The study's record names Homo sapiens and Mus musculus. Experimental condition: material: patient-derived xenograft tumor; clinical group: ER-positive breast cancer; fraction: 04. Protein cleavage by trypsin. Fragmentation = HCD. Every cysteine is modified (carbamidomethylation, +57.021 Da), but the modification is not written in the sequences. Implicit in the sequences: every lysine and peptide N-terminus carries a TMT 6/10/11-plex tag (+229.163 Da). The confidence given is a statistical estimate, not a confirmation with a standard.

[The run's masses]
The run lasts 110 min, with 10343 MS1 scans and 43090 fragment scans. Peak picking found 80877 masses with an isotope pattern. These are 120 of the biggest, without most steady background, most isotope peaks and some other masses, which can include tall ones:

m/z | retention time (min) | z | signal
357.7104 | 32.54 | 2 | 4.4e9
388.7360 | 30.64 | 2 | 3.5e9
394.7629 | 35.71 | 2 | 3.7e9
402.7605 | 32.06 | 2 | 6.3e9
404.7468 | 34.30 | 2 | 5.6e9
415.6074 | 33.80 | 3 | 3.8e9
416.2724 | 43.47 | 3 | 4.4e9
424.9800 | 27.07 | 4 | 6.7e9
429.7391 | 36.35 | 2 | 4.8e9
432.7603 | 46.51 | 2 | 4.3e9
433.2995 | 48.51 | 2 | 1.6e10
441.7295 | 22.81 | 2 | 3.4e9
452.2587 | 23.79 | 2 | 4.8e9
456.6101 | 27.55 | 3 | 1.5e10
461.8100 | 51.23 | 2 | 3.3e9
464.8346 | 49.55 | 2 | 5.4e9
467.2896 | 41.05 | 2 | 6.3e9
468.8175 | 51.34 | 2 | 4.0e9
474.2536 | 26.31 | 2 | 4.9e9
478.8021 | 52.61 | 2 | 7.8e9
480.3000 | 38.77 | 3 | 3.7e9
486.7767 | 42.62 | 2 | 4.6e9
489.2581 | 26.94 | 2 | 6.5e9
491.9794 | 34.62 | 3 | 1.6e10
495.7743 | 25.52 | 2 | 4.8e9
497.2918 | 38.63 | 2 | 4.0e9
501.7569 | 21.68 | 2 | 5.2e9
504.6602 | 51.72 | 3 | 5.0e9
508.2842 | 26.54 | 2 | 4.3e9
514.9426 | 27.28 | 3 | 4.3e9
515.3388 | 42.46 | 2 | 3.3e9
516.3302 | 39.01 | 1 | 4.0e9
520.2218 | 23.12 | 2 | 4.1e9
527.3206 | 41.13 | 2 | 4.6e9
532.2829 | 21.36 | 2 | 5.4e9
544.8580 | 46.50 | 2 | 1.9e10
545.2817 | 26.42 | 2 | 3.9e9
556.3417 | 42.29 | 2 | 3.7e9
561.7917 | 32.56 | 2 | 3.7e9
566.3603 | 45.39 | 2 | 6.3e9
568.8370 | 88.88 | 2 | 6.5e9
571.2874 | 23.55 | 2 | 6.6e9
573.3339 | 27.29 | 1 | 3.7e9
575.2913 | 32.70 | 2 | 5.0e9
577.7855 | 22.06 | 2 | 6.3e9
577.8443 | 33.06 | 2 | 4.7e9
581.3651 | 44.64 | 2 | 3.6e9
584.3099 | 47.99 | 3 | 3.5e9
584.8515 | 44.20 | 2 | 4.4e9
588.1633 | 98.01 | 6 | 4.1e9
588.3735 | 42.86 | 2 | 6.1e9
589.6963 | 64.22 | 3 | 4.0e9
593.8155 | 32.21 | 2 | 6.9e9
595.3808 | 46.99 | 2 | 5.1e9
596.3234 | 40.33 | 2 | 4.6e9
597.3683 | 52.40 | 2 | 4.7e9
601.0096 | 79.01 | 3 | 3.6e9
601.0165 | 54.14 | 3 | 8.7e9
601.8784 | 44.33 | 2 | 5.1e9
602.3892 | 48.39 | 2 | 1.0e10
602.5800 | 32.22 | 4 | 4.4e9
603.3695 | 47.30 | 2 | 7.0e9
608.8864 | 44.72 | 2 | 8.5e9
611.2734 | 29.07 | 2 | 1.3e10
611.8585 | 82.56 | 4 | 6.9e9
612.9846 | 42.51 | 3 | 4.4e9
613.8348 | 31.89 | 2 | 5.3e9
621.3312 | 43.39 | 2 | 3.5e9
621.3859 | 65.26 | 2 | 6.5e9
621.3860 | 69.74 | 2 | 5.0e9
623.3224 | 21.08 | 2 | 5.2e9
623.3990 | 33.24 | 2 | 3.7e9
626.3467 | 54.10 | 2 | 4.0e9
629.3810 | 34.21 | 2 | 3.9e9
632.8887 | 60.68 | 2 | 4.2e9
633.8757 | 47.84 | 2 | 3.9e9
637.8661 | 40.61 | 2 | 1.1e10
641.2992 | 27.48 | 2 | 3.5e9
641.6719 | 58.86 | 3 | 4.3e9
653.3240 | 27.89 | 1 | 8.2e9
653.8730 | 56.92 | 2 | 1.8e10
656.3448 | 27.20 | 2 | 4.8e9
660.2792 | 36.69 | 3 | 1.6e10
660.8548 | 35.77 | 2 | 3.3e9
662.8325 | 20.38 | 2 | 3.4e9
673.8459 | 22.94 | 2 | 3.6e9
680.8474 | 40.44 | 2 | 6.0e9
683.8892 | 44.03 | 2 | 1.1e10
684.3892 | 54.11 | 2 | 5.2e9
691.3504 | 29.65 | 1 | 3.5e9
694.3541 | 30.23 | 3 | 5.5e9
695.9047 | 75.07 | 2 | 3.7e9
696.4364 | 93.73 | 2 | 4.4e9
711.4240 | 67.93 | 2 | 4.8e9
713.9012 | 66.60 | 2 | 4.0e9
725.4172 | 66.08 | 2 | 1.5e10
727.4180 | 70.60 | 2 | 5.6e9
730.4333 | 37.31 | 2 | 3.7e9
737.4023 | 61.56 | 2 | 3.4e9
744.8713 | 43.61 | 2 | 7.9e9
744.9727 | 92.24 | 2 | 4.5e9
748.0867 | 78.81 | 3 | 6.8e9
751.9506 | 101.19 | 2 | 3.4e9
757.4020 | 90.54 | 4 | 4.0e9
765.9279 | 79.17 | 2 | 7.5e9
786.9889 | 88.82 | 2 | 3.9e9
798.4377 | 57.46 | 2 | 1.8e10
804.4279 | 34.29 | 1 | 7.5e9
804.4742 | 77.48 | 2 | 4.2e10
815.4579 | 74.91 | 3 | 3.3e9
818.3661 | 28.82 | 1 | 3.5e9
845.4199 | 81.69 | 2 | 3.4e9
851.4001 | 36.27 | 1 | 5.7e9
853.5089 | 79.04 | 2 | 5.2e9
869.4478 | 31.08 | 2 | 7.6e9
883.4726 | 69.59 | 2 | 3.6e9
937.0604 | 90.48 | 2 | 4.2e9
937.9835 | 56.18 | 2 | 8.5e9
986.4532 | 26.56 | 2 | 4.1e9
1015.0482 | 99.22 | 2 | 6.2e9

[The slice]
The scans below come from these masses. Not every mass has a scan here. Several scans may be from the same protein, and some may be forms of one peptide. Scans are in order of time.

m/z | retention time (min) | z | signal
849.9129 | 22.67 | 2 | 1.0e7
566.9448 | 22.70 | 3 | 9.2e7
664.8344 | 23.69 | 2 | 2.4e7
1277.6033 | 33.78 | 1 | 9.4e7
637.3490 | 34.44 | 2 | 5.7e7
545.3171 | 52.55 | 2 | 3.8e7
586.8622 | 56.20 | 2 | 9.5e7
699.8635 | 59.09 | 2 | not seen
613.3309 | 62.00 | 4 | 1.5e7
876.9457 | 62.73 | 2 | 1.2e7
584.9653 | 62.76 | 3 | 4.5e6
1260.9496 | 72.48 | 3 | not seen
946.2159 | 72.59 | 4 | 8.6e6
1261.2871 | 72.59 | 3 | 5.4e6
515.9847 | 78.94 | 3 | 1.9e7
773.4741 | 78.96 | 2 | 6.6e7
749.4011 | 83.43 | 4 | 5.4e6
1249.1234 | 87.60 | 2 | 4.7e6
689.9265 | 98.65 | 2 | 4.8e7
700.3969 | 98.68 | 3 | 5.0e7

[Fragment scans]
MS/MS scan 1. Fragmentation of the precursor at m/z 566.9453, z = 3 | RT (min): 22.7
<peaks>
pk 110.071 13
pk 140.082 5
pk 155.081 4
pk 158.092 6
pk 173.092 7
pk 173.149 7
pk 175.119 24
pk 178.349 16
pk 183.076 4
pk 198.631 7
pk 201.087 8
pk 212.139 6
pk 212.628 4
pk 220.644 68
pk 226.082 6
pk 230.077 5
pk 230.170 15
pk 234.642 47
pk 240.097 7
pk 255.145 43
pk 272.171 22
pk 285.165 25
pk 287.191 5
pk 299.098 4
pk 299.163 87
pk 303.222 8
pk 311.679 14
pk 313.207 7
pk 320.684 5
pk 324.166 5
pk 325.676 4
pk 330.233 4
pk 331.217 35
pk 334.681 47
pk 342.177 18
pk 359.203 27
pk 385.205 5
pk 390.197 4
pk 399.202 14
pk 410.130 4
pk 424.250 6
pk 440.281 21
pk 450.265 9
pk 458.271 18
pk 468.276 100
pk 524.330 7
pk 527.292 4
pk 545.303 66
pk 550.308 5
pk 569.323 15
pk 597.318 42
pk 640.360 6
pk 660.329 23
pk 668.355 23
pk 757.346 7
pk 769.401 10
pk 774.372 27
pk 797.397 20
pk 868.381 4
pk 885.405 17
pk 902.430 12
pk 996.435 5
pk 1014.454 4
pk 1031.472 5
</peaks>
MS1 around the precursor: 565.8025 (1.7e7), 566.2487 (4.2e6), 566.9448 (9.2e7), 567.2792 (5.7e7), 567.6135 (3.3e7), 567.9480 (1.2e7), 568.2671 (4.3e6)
Candidates, best first:
1) THEAEQNDSVSPR - 0.99
Explained peaks:
Imm-H 110.071
y1-NH3 158.092
internal EA-CO 173.092
y1 175.119
internal EA-H2O 183.076
internal EA 201.087
internal ND 230.077
cleaved tag 230.170
b2(2+) 234.642
y2-NH3 255.145
y2 272.171
b3(2+) 299.163
a1 303.222
b4-H2O(2+) 325.676
b1 331.217
b4(2+) 334.681
y3-NH3 342.177
y3 359.203
b5-H2O(2+) 390.197
b5(2+) 399.202
a2 440.281
b2-H2O 450.265
y4 458.271
b2 468.276
y5-H2O 527.292
y5 545.303
a3 569.323
b3 597.318
a4 640.360
y6 660.329
b4 668.355
y7-NH3 757.346
a5 769.401
y7 774.372
b5 797.397
y8-NH3 885.405
y8 902.430
y9-NH3 1014.454
y9 1031.472

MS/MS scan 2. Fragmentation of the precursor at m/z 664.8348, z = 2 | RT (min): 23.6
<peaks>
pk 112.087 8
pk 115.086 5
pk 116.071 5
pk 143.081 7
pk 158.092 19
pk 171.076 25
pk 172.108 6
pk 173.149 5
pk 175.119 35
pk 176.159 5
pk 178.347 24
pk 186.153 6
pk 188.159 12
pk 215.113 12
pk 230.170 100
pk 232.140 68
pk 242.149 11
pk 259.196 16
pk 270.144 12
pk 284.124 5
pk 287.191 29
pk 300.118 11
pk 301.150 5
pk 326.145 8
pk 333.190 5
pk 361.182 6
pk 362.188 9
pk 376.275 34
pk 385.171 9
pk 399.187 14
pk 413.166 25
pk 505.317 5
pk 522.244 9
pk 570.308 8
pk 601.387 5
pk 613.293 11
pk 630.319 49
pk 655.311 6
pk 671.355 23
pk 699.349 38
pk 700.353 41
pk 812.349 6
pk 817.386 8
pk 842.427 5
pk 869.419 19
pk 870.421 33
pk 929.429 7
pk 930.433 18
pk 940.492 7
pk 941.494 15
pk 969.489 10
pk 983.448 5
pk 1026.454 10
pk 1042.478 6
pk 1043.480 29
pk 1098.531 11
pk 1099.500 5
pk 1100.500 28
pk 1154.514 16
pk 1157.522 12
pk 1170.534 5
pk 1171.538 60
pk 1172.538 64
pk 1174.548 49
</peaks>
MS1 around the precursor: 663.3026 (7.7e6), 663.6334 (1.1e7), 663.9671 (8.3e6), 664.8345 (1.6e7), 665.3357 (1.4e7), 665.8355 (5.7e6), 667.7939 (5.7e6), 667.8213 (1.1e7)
Candidates, best first:
1) GP(+15.99)P(+15.99)GEP(+15.99)GVEGR - 0.75
Explained peaks:
Imm-R-NH3 112.087
y1-NH3 158.092
y1 175.119
y2-NH3 215.113
cleaved tag 230.170
y2 232.140
a1 259.196
internal P(+15.99)GV 270.144
internal P(+15.99)P(+15.99)G 284.124
b1 287.191
internal P(+15.99)GE 300.118
y3 361.182
internal EP(+15.99)GV 399.187
internal P(+15.99)P(+15.99)GE 413.166
b4 570.308
y6-NH3 613.293
y6 630.319
a5 671.355
b5 699.349
b7 869.419
y9 929.429
y10 1042.478

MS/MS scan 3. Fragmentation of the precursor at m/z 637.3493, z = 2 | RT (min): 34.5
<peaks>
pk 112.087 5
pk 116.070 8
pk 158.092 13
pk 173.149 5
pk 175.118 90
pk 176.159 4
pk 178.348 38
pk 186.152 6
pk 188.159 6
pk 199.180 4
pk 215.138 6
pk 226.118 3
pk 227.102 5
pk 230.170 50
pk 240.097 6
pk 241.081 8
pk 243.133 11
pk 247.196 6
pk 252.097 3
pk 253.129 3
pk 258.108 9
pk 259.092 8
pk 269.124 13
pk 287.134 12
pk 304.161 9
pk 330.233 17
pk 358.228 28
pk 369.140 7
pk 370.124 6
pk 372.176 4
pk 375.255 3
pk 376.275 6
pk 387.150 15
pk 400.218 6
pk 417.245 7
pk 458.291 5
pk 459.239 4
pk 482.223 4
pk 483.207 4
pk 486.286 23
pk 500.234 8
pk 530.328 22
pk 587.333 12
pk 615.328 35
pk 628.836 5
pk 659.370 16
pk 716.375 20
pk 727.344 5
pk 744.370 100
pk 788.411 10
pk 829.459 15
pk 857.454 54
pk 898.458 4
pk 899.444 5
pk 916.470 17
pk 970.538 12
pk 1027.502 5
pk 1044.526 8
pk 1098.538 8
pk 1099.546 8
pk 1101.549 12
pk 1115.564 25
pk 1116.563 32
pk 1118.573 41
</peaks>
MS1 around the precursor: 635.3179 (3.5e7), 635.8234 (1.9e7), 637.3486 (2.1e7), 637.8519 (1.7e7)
Candidates, best first:
1) QQEELIER - 0.80
2) QQEELLER - 0.15
I/L variants: identical fragment masses.
Explained peaks (best match):
Imm-R-NH3 112.087
y1-NH3 158.092
y1 175.118
internal EL-CO 215.138
cleaved tag 230.170
internal QE-H2O 240.097
internal EE-H2O 241.081
internal EL 243.133
internal QE 258.108
internal EE 259.092
y2-NH3 287.134
y2 304.161
a1 330.233
b1 358.228
internal QEE-H2O 369.140
internal EEL 372.176
internal QEE 387.150
y3-NH3 400.218
y3 417.245
a2 458.291
b2 486.286
internal QEEL 500.234
y4 530.328
a3 587.333
b3 615.328
prec-NH3(2+) 628.836
y5 659.370
a4 716.375
b4-NH3 727.344
b4 744.370
y6 788.411
a5 829.459
b5 857.454
y7-H2O 898.458
y7-NH3 899.444
y7 916.470
b6 970.538

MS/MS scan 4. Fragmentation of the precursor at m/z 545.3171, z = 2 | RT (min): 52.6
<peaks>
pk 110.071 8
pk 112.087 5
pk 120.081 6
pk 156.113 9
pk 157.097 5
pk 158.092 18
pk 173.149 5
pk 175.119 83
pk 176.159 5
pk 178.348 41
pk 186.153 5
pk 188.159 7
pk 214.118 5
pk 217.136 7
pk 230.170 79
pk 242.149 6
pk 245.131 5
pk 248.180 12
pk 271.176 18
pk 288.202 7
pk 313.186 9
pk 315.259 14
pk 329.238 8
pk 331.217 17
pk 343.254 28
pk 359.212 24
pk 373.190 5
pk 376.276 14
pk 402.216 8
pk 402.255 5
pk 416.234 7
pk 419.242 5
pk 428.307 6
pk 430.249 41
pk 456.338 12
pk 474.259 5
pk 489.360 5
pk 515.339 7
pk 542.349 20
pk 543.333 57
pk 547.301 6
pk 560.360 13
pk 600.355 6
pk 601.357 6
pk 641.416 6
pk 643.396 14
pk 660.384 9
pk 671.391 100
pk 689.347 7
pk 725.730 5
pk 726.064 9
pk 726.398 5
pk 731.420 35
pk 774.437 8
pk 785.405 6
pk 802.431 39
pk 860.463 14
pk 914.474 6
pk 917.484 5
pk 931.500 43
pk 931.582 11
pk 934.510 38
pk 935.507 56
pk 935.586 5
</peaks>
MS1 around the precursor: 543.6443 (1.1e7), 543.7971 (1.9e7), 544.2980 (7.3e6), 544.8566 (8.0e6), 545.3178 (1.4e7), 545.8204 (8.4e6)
Candidates, best first:
1) EALQMLR - 0.99
Explained peaks:
Imm-R-NH3 112.087
y1-NH3 158.092
y1 175.119
internal ML-CO 217.136
cleaved tag 230.170
internal LQ 242.149
internal ML 245.131
y2-NH3 271.176
y2 288.202
internal ALQ 313.186
a1 331.217
b1 359.212
internal LQM 373.190
y3-NH3 402.216
a2 402.255
y3 419.242
b2 430.249
a3 515.339
b3 543.333
y4 547.301
a4 643.396
y5 660.384
b4 671.391
y6 731.420
a5 774.437
b5-NH3 785.405
b5 802.431

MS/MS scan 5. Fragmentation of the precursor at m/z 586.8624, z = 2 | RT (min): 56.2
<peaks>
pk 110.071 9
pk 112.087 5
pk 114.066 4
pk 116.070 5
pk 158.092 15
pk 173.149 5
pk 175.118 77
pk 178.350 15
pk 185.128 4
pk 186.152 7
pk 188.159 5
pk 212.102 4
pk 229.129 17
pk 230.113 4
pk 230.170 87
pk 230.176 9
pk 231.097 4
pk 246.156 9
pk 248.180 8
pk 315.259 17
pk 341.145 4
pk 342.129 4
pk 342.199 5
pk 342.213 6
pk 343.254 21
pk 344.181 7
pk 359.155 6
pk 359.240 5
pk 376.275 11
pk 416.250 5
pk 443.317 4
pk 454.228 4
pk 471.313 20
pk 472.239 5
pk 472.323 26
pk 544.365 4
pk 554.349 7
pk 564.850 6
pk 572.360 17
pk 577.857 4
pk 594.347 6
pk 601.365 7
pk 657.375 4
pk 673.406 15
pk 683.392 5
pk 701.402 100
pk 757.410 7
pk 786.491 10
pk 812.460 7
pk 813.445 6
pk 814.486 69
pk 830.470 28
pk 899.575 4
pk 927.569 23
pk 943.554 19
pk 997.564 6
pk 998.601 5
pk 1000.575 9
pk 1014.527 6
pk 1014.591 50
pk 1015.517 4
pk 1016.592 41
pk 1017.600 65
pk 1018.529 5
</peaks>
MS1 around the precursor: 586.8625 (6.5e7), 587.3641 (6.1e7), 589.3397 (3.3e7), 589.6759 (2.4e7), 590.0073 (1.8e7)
Candidates, best first:
1) LQTELLAR - 0.99
Explained peaks:
Imm-R-NH3 112.087
y1-NH3 158.092
y1 175.118
internal LA 185.128
internal QT-H2O 212.102
y2-NH3 229.129
internal QT 230.113
cleaved tag 230.170
internal TE 231.097
y2 246.156
a1 315.259
internal QTE-H2O 341.145
y3-NH3 342.213
b1 343.254
internal TEL 344.181
internal QTE 359.155
y3 359.240
a2 443.317
b2 471.313
internal QTEL 472.239
y4 472.323
a3 544.365
b3-H2O 554.349
b3 572.360
prec-H2O(2+) 577.857
y5 601.365
a4 673.406
b4-H2O 683.392
b4 701.402
a5 786.491
y7-H2O 812.460
y7-NH3 813.445
b5 814.486
y7 830.470
a6 899.575
b6 927.569
b7 998.601

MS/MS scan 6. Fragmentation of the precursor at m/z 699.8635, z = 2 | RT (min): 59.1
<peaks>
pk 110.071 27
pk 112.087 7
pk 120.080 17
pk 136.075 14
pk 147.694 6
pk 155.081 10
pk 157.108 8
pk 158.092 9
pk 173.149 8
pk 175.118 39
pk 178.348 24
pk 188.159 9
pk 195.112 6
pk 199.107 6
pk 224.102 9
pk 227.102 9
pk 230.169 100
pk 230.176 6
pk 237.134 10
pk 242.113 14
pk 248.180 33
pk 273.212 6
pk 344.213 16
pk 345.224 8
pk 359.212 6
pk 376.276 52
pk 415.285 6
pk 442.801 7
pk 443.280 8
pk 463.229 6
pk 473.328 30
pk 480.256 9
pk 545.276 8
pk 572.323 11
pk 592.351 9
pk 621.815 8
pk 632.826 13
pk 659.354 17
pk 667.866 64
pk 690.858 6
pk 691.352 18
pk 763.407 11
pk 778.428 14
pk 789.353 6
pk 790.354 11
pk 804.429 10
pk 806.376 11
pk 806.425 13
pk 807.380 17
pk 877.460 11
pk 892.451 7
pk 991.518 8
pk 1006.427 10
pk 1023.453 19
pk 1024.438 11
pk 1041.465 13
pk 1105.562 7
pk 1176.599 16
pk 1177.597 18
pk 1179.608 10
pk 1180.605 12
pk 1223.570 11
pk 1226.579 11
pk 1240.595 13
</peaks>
Candidates, best first:
1) NVESFASM(+15.99)LR - 0.99
Explained peaks:
Imm-R-NH3 112.087
Imm-F 120.080
y1-H2O 157.108
y1-NH3 158.092
y1 175.118
cleaved tag 230.169
b1 344.213
a2 415.285
b2 443.280
b3 572.323
b4 659.354
prec-CH4SO(2+) 667.866
prec-H2O(2+) 690.858
prec-NH3(2+) 691.352
y7-CH4SO 763.407
a5 778.428
b5 806.425
b6 877.460
y8-CH4SO 892.451
y9-CH4SO 991.518

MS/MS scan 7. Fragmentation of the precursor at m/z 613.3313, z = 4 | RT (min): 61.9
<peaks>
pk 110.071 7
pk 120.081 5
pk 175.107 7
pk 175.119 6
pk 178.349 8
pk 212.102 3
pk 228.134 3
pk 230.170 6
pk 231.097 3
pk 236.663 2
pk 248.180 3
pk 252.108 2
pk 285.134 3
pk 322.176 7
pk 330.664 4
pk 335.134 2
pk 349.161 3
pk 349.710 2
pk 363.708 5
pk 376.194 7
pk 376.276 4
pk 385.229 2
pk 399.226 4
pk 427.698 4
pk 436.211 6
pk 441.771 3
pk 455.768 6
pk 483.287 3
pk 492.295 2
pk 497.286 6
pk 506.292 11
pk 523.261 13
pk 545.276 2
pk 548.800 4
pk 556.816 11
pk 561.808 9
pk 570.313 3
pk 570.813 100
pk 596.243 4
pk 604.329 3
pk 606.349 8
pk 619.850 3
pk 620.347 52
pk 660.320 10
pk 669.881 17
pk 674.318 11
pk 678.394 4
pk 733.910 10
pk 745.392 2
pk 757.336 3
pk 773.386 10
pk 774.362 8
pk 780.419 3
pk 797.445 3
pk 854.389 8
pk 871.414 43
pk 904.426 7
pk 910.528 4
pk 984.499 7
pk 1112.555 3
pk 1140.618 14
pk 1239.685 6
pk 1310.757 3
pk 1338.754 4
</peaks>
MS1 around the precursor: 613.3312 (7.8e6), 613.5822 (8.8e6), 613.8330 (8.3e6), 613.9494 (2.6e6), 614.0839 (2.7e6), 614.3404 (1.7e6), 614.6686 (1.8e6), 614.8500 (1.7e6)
Candidates, best first:
1) RNPEAITEVVQLPNHFSNR - 0.99
Explained peaks:
Imm-H 110.071
Imm-F 120.081
y1 175.119
internal NP 212.102
internal VQ 228.134
cleaved tag 230.170
internal TE 231.097
internal NH 252.108
internal HF 285.134
y5(2+) 330.664
internal PNH 349.161
b4(2+) 363.708
y3 376.194
b5(2+) 399.226
y7-NH3(2+) 427.698
y7(2+) 436.211
b6(2+) 455.768
b2-NH3 483.287
b7-H2O(2+) 497.286
b7(2+) 506.292
y4 523.261
b8-H2O(2+) 561.808
b8(2+) 570.813
b9(2+) 620.347
y5 660.320
b10(2+) 669.881
b11(2+) 733.910
y6-NH3 757.336
y6 774.362
b5-NH3 780.419
b5 797.445
y7-NH3 854.389
y7 871.414
b6 910.528
y8 984.499
y9 1112.555
b8 1140.618
b9 1239.685
a10 1310.757
b10 1338.754

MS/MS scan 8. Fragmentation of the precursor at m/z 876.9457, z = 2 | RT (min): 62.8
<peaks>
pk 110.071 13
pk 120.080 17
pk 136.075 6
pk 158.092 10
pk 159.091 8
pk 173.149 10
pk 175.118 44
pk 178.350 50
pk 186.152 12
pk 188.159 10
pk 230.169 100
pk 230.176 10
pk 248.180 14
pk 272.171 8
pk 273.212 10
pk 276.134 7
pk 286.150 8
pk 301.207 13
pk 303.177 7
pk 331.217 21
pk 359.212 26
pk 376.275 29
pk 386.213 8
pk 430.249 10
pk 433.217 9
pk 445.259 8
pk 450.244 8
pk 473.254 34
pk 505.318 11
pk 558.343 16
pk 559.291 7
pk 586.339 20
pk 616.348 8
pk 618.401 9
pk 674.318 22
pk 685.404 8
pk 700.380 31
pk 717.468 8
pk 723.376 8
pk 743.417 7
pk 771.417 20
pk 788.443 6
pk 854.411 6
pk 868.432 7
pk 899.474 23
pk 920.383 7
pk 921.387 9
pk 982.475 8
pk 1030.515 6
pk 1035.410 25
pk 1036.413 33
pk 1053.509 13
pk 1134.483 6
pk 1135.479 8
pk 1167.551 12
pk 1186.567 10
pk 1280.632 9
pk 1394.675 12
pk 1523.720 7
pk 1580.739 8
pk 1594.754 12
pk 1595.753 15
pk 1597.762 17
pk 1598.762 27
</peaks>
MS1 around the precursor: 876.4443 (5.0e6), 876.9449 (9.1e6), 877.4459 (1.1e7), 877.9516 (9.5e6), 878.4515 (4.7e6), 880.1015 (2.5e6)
Candidates, best first:
1) ENLNAQMSSVFQR - 0.99
Explained peaks:
Imm-F 120.080
y1-NH3 158.092
y1 175.118
cleaved tag 230.169
internal FQ 276.134
y2-NH3 286.150
y2 303.177
a1 331.217
b1 359.212
y3-NH3 433.217
a2 445.259
y3 450.244
b2 473.254
a3 558.343
b3 586.339
b4 700.380
y6 723.376
a5 743.417
b5 771.417
y7 854.411
prec-NH3(2+) 868.432
b6 899.474
y8 982.475
b7 1030.515
y9 1053.509
y10 1167.551
b9-H2O 1186.567
y11 1280.632
y12 1394.675

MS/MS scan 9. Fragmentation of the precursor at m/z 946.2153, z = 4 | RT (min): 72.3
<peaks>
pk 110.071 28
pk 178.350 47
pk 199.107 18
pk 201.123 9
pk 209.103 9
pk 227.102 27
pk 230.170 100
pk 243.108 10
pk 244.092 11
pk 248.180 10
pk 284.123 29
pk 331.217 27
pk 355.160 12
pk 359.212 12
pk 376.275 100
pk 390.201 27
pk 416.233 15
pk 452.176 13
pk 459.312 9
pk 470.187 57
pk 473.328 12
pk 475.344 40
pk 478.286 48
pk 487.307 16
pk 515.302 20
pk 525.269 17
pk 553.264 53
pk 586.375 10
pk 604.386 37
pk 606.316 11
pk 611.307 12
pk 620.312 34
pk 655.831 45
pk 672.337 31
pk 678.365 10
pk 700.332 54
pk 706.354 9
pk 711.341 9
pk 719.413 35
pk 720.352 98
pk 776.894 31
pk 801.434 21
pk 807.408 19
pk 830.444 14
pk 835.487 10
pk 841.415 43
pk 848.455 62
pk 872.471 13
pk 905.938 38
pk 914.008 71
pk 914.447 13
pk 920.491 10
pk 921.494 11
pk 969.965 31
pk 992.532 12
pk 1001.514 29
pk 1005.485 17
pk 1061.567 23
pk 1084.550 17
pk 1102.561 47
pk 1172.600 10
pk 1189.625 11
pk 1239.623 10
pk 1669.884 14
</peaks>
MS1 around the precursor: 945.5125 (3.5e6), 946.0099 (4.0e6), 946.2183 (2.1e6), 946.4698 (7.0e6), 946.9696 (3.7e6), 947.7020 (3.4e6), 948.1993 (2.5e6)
Candidates, best first:
1) TFPPEAETHAELEEQAPEGADIQNVEDEVK with an M+1 precursor - 0.99
Explained peaks:
Imm-H 110.071
internal PE-CO 199.107
internal HA 209.103
internal PE 227.102
cleaved tag 230.170
internal QN 243.108
internal GAD 244.092
internal PEG 284.123
b1 331.217
internal APEG 355.160
y1 376.275
internal PEGAD 470.187
y2 475.344
b2 478.286
y3-H2O 586.375
y3 604.386
b9-H2O(2+) 611.307
b9(2+) 620.312
b10(2+) 655.831
b11-H2O(2+) 711.341
y4 719.413
b11(2+) 720.352
b12(2+) 776.894
b5 801.434
y5-H2O 830.444
b13(2+) 841.415
y5 848.455
b6 872.471
b14(2+) 905.938
b15(2+) 969.965
b7 1001.514
b16(2+) 1005.485
y7 1061.567
b8-H2O 1084.550
b8 1102.561
y8-NH3 1172.600
y8 1189.625
b9 1239.623

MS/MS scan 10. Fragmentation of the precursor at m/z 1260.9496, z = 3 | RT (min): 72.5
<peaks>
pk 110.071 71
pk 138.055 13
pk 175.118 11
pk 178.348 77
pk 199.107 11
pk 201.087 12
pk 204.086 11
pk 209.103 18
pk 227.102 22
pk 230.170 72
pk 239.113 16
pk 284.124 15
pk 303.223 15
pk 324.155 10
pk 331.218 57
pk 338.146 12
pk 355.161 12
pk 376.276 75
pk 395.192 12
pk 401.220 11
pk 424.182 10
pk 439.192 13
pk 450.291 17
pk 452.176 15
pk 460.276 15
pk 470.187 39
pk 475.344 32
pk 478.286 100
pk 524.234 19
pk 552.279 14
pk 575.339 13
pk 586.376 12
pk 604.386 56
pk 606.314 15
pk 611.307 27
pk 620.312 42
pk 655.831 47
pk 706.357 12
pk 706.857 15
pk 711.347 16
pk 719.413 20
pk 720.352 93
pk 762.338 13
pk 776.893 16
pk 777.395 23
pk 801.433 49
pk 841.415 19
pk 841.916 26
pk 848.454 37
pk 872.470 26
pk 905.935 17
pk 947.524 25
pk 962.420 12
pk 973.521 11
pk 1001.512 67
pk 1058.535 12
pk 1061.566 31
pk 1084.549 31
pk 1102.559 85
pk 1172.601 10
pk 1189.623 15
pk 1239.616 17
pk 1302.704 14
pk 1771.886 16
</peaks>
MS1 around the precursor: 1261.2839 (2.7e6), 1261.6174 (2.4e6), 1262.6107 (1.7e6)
Candidates, best first:
1) TFPPEAETHAELEEQAPEGADIQNVEDEVK - 0.99
Explained peaks:
Imm-H 110.071
internal PE-CO 199.107
internal EA 201.087
internal HA 209.103
internal PE 227.102
cleaved tag 230.170
internal TH 239.113
internal PEG 284.124
a1 303.223
internal PPE 324.155
b1 331.218
internal HAE 338.146
internal APEG 355.161
y1 376.276
internal PPEA 395.192
internal AETH 439.192
a2 450.291
b2-H2O 460.276
internal PEGAD 470.187
y2 475.344
b2 478.286
internal PPEAE 524.234
b3 575.339
y3-H2O 586.376
y3 604.386
b9-H2O(2+) 611.307
b9(2+) 620.312
b10(2+) 655.831
b11-H2O(2+) 711.347
y4 719.413
b11(2+) 720.352
b12(2+) 776.893
b12(2+) iso1 777.395
b5 801.433
b13(2+) 841.415
b13(2+) iso1 841.916
y5 848.454
b6 872.470
b14(2+) 905.935
y6 947.524
a7 973.521
b7 1001.512
y7 1061.566
b8-H2O 1084.549
b8 1102.559
y8-NH3 1172.601
y8 1189.623
b9 1239.616
y9 1302.704
y14 1771.886

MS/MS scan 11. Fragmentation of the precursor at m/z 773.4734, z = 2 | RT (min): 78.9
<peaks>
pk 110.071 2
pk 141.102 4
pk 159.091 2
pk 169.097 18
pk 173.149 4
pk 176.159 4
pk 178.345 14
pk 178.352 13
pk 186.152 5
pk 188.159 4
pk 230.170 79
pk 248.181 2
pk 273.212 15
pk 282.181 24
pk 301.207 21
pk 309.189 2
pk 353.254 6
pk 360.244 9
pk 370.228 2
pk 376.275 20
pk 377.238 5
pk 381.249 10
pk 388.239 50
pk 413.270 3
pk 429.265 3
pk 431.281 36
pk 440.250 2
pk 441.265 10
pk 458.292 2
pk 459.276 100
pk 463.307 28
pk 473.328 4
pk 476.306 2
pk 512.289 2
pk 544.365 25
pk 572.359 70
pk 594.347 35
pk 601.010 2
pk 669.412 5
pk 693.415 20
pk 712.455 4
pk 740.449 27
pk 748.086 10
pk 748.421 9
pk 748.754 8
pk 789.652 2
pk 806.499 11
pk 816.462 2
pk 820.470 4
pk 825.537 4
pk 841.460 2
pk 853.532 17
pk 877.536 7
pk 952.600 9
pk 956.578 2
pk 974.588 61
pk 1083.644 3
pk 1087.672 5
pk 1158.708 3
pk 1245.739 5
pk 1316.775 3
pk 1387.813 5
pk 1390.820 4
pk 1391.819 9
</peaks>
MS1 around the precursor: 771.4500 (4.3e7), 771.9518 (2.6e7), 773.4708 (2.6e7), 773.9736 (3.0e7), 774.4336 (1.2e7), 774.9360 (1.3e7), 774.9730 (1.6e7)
Candidates, best first:
1) ASALPALVMSK - 0.99
Explained peaks:
internal PA-CO 141.102
internal PA 169.097
cleaved tag 230.170
a1 273.212
internal ALP 282.181
b1 301.207
a2 360.244
b2-H2O 370.228
y1 376.275
internal PALV 381.249
b2 388.239
a3 431.281
b3-H2O 441.265
b3 459.276
y2 463.307
internal PALVM 512.289
a4 544.365
b4 572.359
y3 594.347
b5 669.412
y4 693.415
a6 712.455
b6 740.449
y5 806.499
a7 825.537
b7 853.532
y6 877.536
b8 952.600
y7-H2O 956.578
y7 974.588
b9 1083.644
y8 1087.672
y9 1158.708
y10 1245.739

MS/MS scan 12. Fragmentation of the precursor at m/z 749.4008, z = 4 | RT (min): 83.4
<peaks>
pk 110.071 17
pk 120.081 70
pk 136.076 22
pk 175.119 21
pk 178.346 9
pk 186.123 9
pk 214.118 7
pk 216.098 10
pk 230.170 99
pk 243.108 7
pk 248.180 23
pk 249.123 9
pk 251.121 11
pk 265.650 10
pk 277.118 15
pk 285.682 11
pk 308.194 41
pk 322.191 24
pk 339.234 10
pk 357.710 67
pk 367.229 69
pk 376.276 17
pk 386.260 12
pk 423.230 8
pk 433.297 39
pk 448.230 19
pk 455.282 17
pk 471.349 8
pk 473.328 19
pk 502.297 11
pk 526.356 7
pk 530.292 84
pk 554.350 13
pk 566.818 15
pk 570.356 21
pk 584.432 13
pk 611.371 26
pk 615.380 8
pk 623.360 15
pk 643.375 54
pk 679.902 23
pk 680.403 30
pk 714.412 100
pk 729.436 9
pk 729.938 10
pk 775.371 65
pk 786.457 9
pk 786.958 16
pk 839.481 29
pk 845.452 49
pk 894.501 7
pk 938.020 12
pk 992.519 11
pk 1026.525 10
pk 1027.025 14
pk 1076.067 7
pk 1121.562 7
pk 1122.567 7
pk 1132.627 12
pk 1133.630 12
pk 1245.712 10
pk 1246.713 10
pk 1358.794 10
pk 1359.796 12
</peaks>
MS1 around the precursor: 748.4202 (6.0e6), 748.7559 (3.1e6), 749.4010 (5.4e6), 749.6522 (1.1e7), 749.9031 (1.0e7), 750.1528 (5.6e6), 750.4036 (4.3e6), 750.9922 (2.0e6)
Candidates, best first:
1) HYIAMFESSQNVLLKPTESWR - 0.99
Explained peaks:
Imm-H 110.071
Imm-F 120.081
Imm-Y 136.076
y1 175.119
internal NV-CO 186.123
internal NV 214.118
internal SQ 216.098
cleaved tag 230.170
internal QN 243.108
internal FE-CO 249.123
b2(2+) 265.650
internal FE 277.118
b3(2+) 322.191
a1 339.234
b4(2+) 357.710
b1 367.229
b5(2+) 423.230
y3 448.230
internal LK 471.349
a2 502.297
b2 530.292
y7(2+) 566.818
internal LLK 584.432
a3 615.380
y8(2+) 623.360
b3 643.375
y9(2+) 679.902
y9(2+) iso1 680.403
b4 714.412
y10(2+) 729.436
y10(2+) iso1 729.938
y6 775.371
y11(2+) 786.457
y11(2+) iso1 786.958
b5 845.452
b6 992.519
b7 1121.562
b7 iso1 1122.567
y7 1132.627
y7 iso1 1133.630
y8 1245.712
y8 iso1 1246.713
y9 1358.794
y9 iso1 1359.796

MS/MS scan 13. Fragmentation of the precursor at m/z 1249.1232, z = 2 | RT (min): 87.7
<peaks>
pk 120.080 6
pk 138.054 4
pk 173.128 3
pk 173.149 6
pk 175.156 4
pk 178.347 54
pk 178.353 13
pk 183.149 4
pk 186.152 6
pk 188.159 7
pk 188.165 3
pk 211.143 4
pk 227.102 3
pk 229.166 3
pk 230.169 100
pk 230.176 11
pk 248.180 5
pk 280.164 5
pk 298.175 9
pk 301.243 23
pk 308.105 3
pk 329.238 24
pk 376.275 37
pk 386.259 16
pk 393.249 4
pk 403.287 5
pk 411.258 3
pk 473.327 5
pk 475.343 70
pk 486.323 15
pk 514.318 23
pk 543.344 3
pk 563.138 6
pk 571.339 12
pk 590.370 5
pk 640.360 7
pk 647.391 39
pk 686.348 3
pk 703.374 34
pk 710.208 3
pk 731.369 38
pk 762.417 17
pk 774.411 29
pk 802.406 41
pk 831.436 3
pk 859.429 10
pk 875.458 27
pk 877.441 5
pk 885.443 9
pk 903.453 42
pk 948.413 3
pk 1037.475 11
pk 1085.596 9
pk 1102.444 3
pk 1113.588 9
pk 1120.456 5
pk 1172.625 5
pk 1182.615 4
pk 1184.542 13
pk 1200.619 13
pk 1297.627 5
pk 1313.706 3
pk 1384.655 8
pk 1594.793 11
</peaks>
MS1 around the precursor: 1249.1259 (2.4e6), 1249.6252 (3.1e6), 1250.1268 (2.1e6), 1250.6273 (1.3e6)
Candidates, best first:
1) VGQGCATPLSLFCDDGDVK - 0.99
Explained peaks:
Imm-F 120.080
internal PL-CO 183.149
internal PL 211.143
cleaved tag 230.169
internal PLS-H2O 280.164
internal PLS 298.175
a1 301.243
internal FC 308.105
b1 329.238
y1 376.275
b2 386.259
internal PLSL 411.258
y2 475.343
a3 486.323
b3 514.318
a4 543.344
b4 571.339
y3 590.370
y4 647.391
a5 703.374
b5 731.369
y5 762.417
a6 774.411
b6 802.406
y6-H2O 859.429
a7 875.458
y6 877.441
b7-H2O 885.443
b7 903.453
y7 1037.475
a9 1085.596
b9 1113.588
a10 1172.625
b10-H2O 1182.615
y8 1184.542
b10 1200.619
y9 1297.627
b11 1313.706
y10 1384.655
y12 1594.793

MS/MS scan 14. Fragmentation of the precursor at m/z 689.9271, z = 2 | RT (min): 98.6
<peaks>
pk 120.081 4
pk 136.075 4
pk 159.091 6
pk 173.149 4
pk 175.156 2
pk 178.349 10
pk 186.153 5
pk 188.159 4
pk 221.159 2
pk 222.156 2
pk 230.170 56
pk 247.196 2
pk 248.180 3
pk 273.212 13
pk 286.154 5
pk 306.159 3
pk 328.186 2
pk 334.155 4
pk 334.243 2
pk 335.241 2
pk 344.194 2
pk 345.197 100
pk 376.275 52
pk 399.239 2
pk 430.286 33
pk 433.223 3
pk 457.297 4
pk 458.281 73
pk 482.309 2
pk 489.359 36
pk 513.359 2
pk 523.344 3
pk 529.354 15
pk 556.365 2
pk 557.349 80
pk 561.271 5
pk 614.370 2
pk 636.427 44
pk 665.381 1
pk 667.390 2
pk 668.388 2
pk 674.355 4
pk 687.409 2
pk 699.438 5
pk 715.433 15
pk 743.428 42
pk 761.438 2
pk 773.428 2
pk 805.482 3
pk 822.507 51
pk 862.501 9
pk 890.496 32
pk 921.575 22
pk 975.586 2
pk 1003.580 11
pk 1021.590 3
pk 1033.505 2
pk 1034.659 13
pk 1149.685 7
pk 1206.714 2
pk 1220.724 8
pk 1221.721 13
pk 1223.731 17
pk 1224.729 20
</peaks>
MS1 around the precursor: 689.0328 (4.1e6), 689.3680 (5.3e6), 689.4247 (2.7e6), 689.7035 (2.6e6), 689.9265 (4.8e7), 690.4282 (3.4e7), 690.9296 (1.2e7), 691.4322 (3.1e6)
Candidates, best first:
1) DIVWFLK - 0.99
Explained peaks:
Imm-F 120.081
Imm-W 159.091
cleaved tag 230.170
internal VW 286.154
internal WF-CO 306.159
internal WF 334.155
b1 345.197
y1 376.275
internal IVW 399.239
a2 430.286
internal VWF 433.223
b2 458.281
y2 489.359
a3 529.354
b3 557.349
y3 636.427
a4 715.433
b4 743.428
y4-NH3 805.482
y4 822.507
a5 862.501
b5 890.496
y5 921.575
a6 975.586
b6 1003.580
y6 1034.659

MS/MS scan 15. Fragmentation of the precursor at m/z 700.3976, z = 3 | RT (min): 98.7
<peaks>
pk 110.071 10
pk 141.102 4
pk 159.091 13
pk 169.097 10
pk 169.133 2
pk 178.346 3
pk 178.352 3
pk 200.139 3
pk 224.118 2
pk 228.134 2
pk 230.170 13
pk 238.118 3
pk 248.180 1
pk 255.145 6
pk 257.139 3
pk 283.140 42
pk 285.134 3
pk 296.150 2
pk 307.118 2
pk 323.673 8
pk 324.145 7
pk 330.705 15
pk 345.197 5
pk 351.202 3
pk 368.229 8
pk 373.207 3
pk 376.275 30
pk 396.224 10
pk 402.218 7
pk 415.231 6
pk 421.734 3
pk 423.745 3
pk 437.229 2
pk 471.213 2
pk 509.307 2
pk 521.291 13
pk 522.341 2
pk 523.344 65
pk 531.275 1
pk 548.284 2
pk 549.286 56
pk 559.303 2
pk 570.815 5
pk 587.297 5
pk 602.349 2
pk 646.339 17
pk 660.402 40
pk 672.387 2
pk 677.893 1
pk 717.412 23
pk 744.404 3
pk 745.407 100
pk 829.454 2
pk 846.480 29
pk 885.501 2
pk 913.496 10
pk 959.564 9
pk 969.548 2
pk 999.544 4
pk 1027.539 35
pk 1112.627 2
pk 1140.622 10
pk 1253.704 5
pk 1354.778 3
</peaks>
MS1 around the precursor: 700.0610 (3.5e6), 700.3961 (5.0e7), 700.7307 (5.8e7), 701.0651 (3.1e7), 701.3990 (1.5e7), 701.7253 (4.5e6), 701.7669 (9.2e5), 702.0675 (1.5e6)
Candidates, best first:
1) DGFPVPANIIWHFK - 0.99
Explained peaks:
Imm-H 110.071
internal PA-CO 141.102
Imm-W 159.091
internal PA 169.097
internal NI-CO 200.139
internal NI 228.134
cleaved tag 230.170
internal HF-CO 257.139
internal PAN 283.140
internal HF 285.134
internal WH-CO 296.150
internal WH 324.145
y3(2+) 330.705
b1 345.197
y1 376.275
internal PANI 396.224
b2 402.218
y4-NH3(2+) 415.231
y4(2+) 423.745
internal IWH 437.229
internal WHF 471.213
internal PANII 509.307
a3 521.291
y2 523.344
b3-H2O 531.275
b3 549.286
b4 646.339
y3 660.402
y9(2+) 677.893
a5 717.412
b5 745.407
y4-NH3 829.454
y4 846.480
a7 885.501
b7 913.496
y5 959.564
a8 999.544
b8 1027.539
a9 1112.627
b9 1140.622
b10 1253.704
y9 1354.778

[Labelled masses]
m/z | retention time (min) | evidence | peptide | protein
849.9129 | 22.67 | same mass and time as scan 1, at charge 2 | THEAEQNDSVSPR | STC1
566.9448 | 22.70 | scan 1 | THEAEQNDSVSPR | STC1
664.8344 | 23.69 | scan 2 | GP(+15.99)P(+15.99)GEP(+15.99)GVEGR (uncertain) | C1qc, if the peptide is right
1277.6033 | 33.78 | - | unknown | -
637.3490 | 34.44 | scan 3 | QQEELIER (I or L uncertain) | GALNT4 (or a close relative)
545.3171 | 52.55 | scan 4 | EALQMLR | APOBEC3A (or a close relative)
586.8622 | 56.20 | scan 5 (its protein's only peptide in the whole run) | LQTELLAR | DDO (rests on one peptide)
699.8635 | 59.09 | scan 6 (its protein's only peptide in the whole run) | NVESFASM(+15.99)LR | MRPS28 (rests on one peptide)
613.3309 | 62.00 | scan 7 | RNPEAITEVVQLPNHFSNR | STC1
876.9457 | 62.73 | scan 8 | ENLNAQMSSVFQR | XPO4
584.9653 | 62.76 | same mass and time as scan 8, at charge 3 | ENLNAQMSSVFQR | XPO4
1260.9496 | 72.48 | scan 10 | TFPPEAETHAELEEQAPEGADIQNVEDEVK | a variant or close relative of Asph
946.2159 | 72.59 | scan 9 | TFPPEAETHAELEEQAPEGADIQNVEDEVK with an M+1 precursor | a variant or close relative of Asph
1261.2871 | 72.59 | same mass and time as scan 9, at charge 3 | TFPPEAETHAELEEQAPEGADIQNVEDEVK with an M+1 precursor | a variant or close relative of Asph
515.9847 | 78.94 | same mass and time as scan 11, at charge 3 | ASALPALVMSK | Rpl4
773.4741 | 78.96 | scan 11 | ASALPALVMSK | Rpl4
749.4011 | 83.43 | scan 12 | HYIAMFESSQNVLLKPTESWR | XPO4
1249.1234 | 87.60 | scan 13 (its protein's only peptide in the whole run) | VGQGCATPLSLFCDDGDVK | Prorsd1 (rests on one peptide)
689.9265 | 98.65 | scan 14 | DIVWFLK | XPO4
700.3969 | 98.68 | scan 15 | DGFPVPANIIWHFK | GALNT4

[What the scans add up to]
- Scans 1 and 7: 2 peptides of Stanniocalcin-1 (STC1, P52823, Homo sapiens). These scans cover residues 18-30 and 140-158 of its 247 residues.
- Scans 3 and 15: 2 peptides of Polypeptide N-acetylgalactosaminyltransferase 4 (GALNT4, Q8N4A0, Homo sapiens). These scans cover residues 92-99 and 521-534 of its 578 residues. 1 of the peptides could also come from a close relative.
- Scans 8, 12 and 14: 3 peptides of Exportin-4 (XPO4, Q9C0E2, Homo sapiens). These scans cover residues 213-225, 246-266 and 637-643 of its 1151 residues.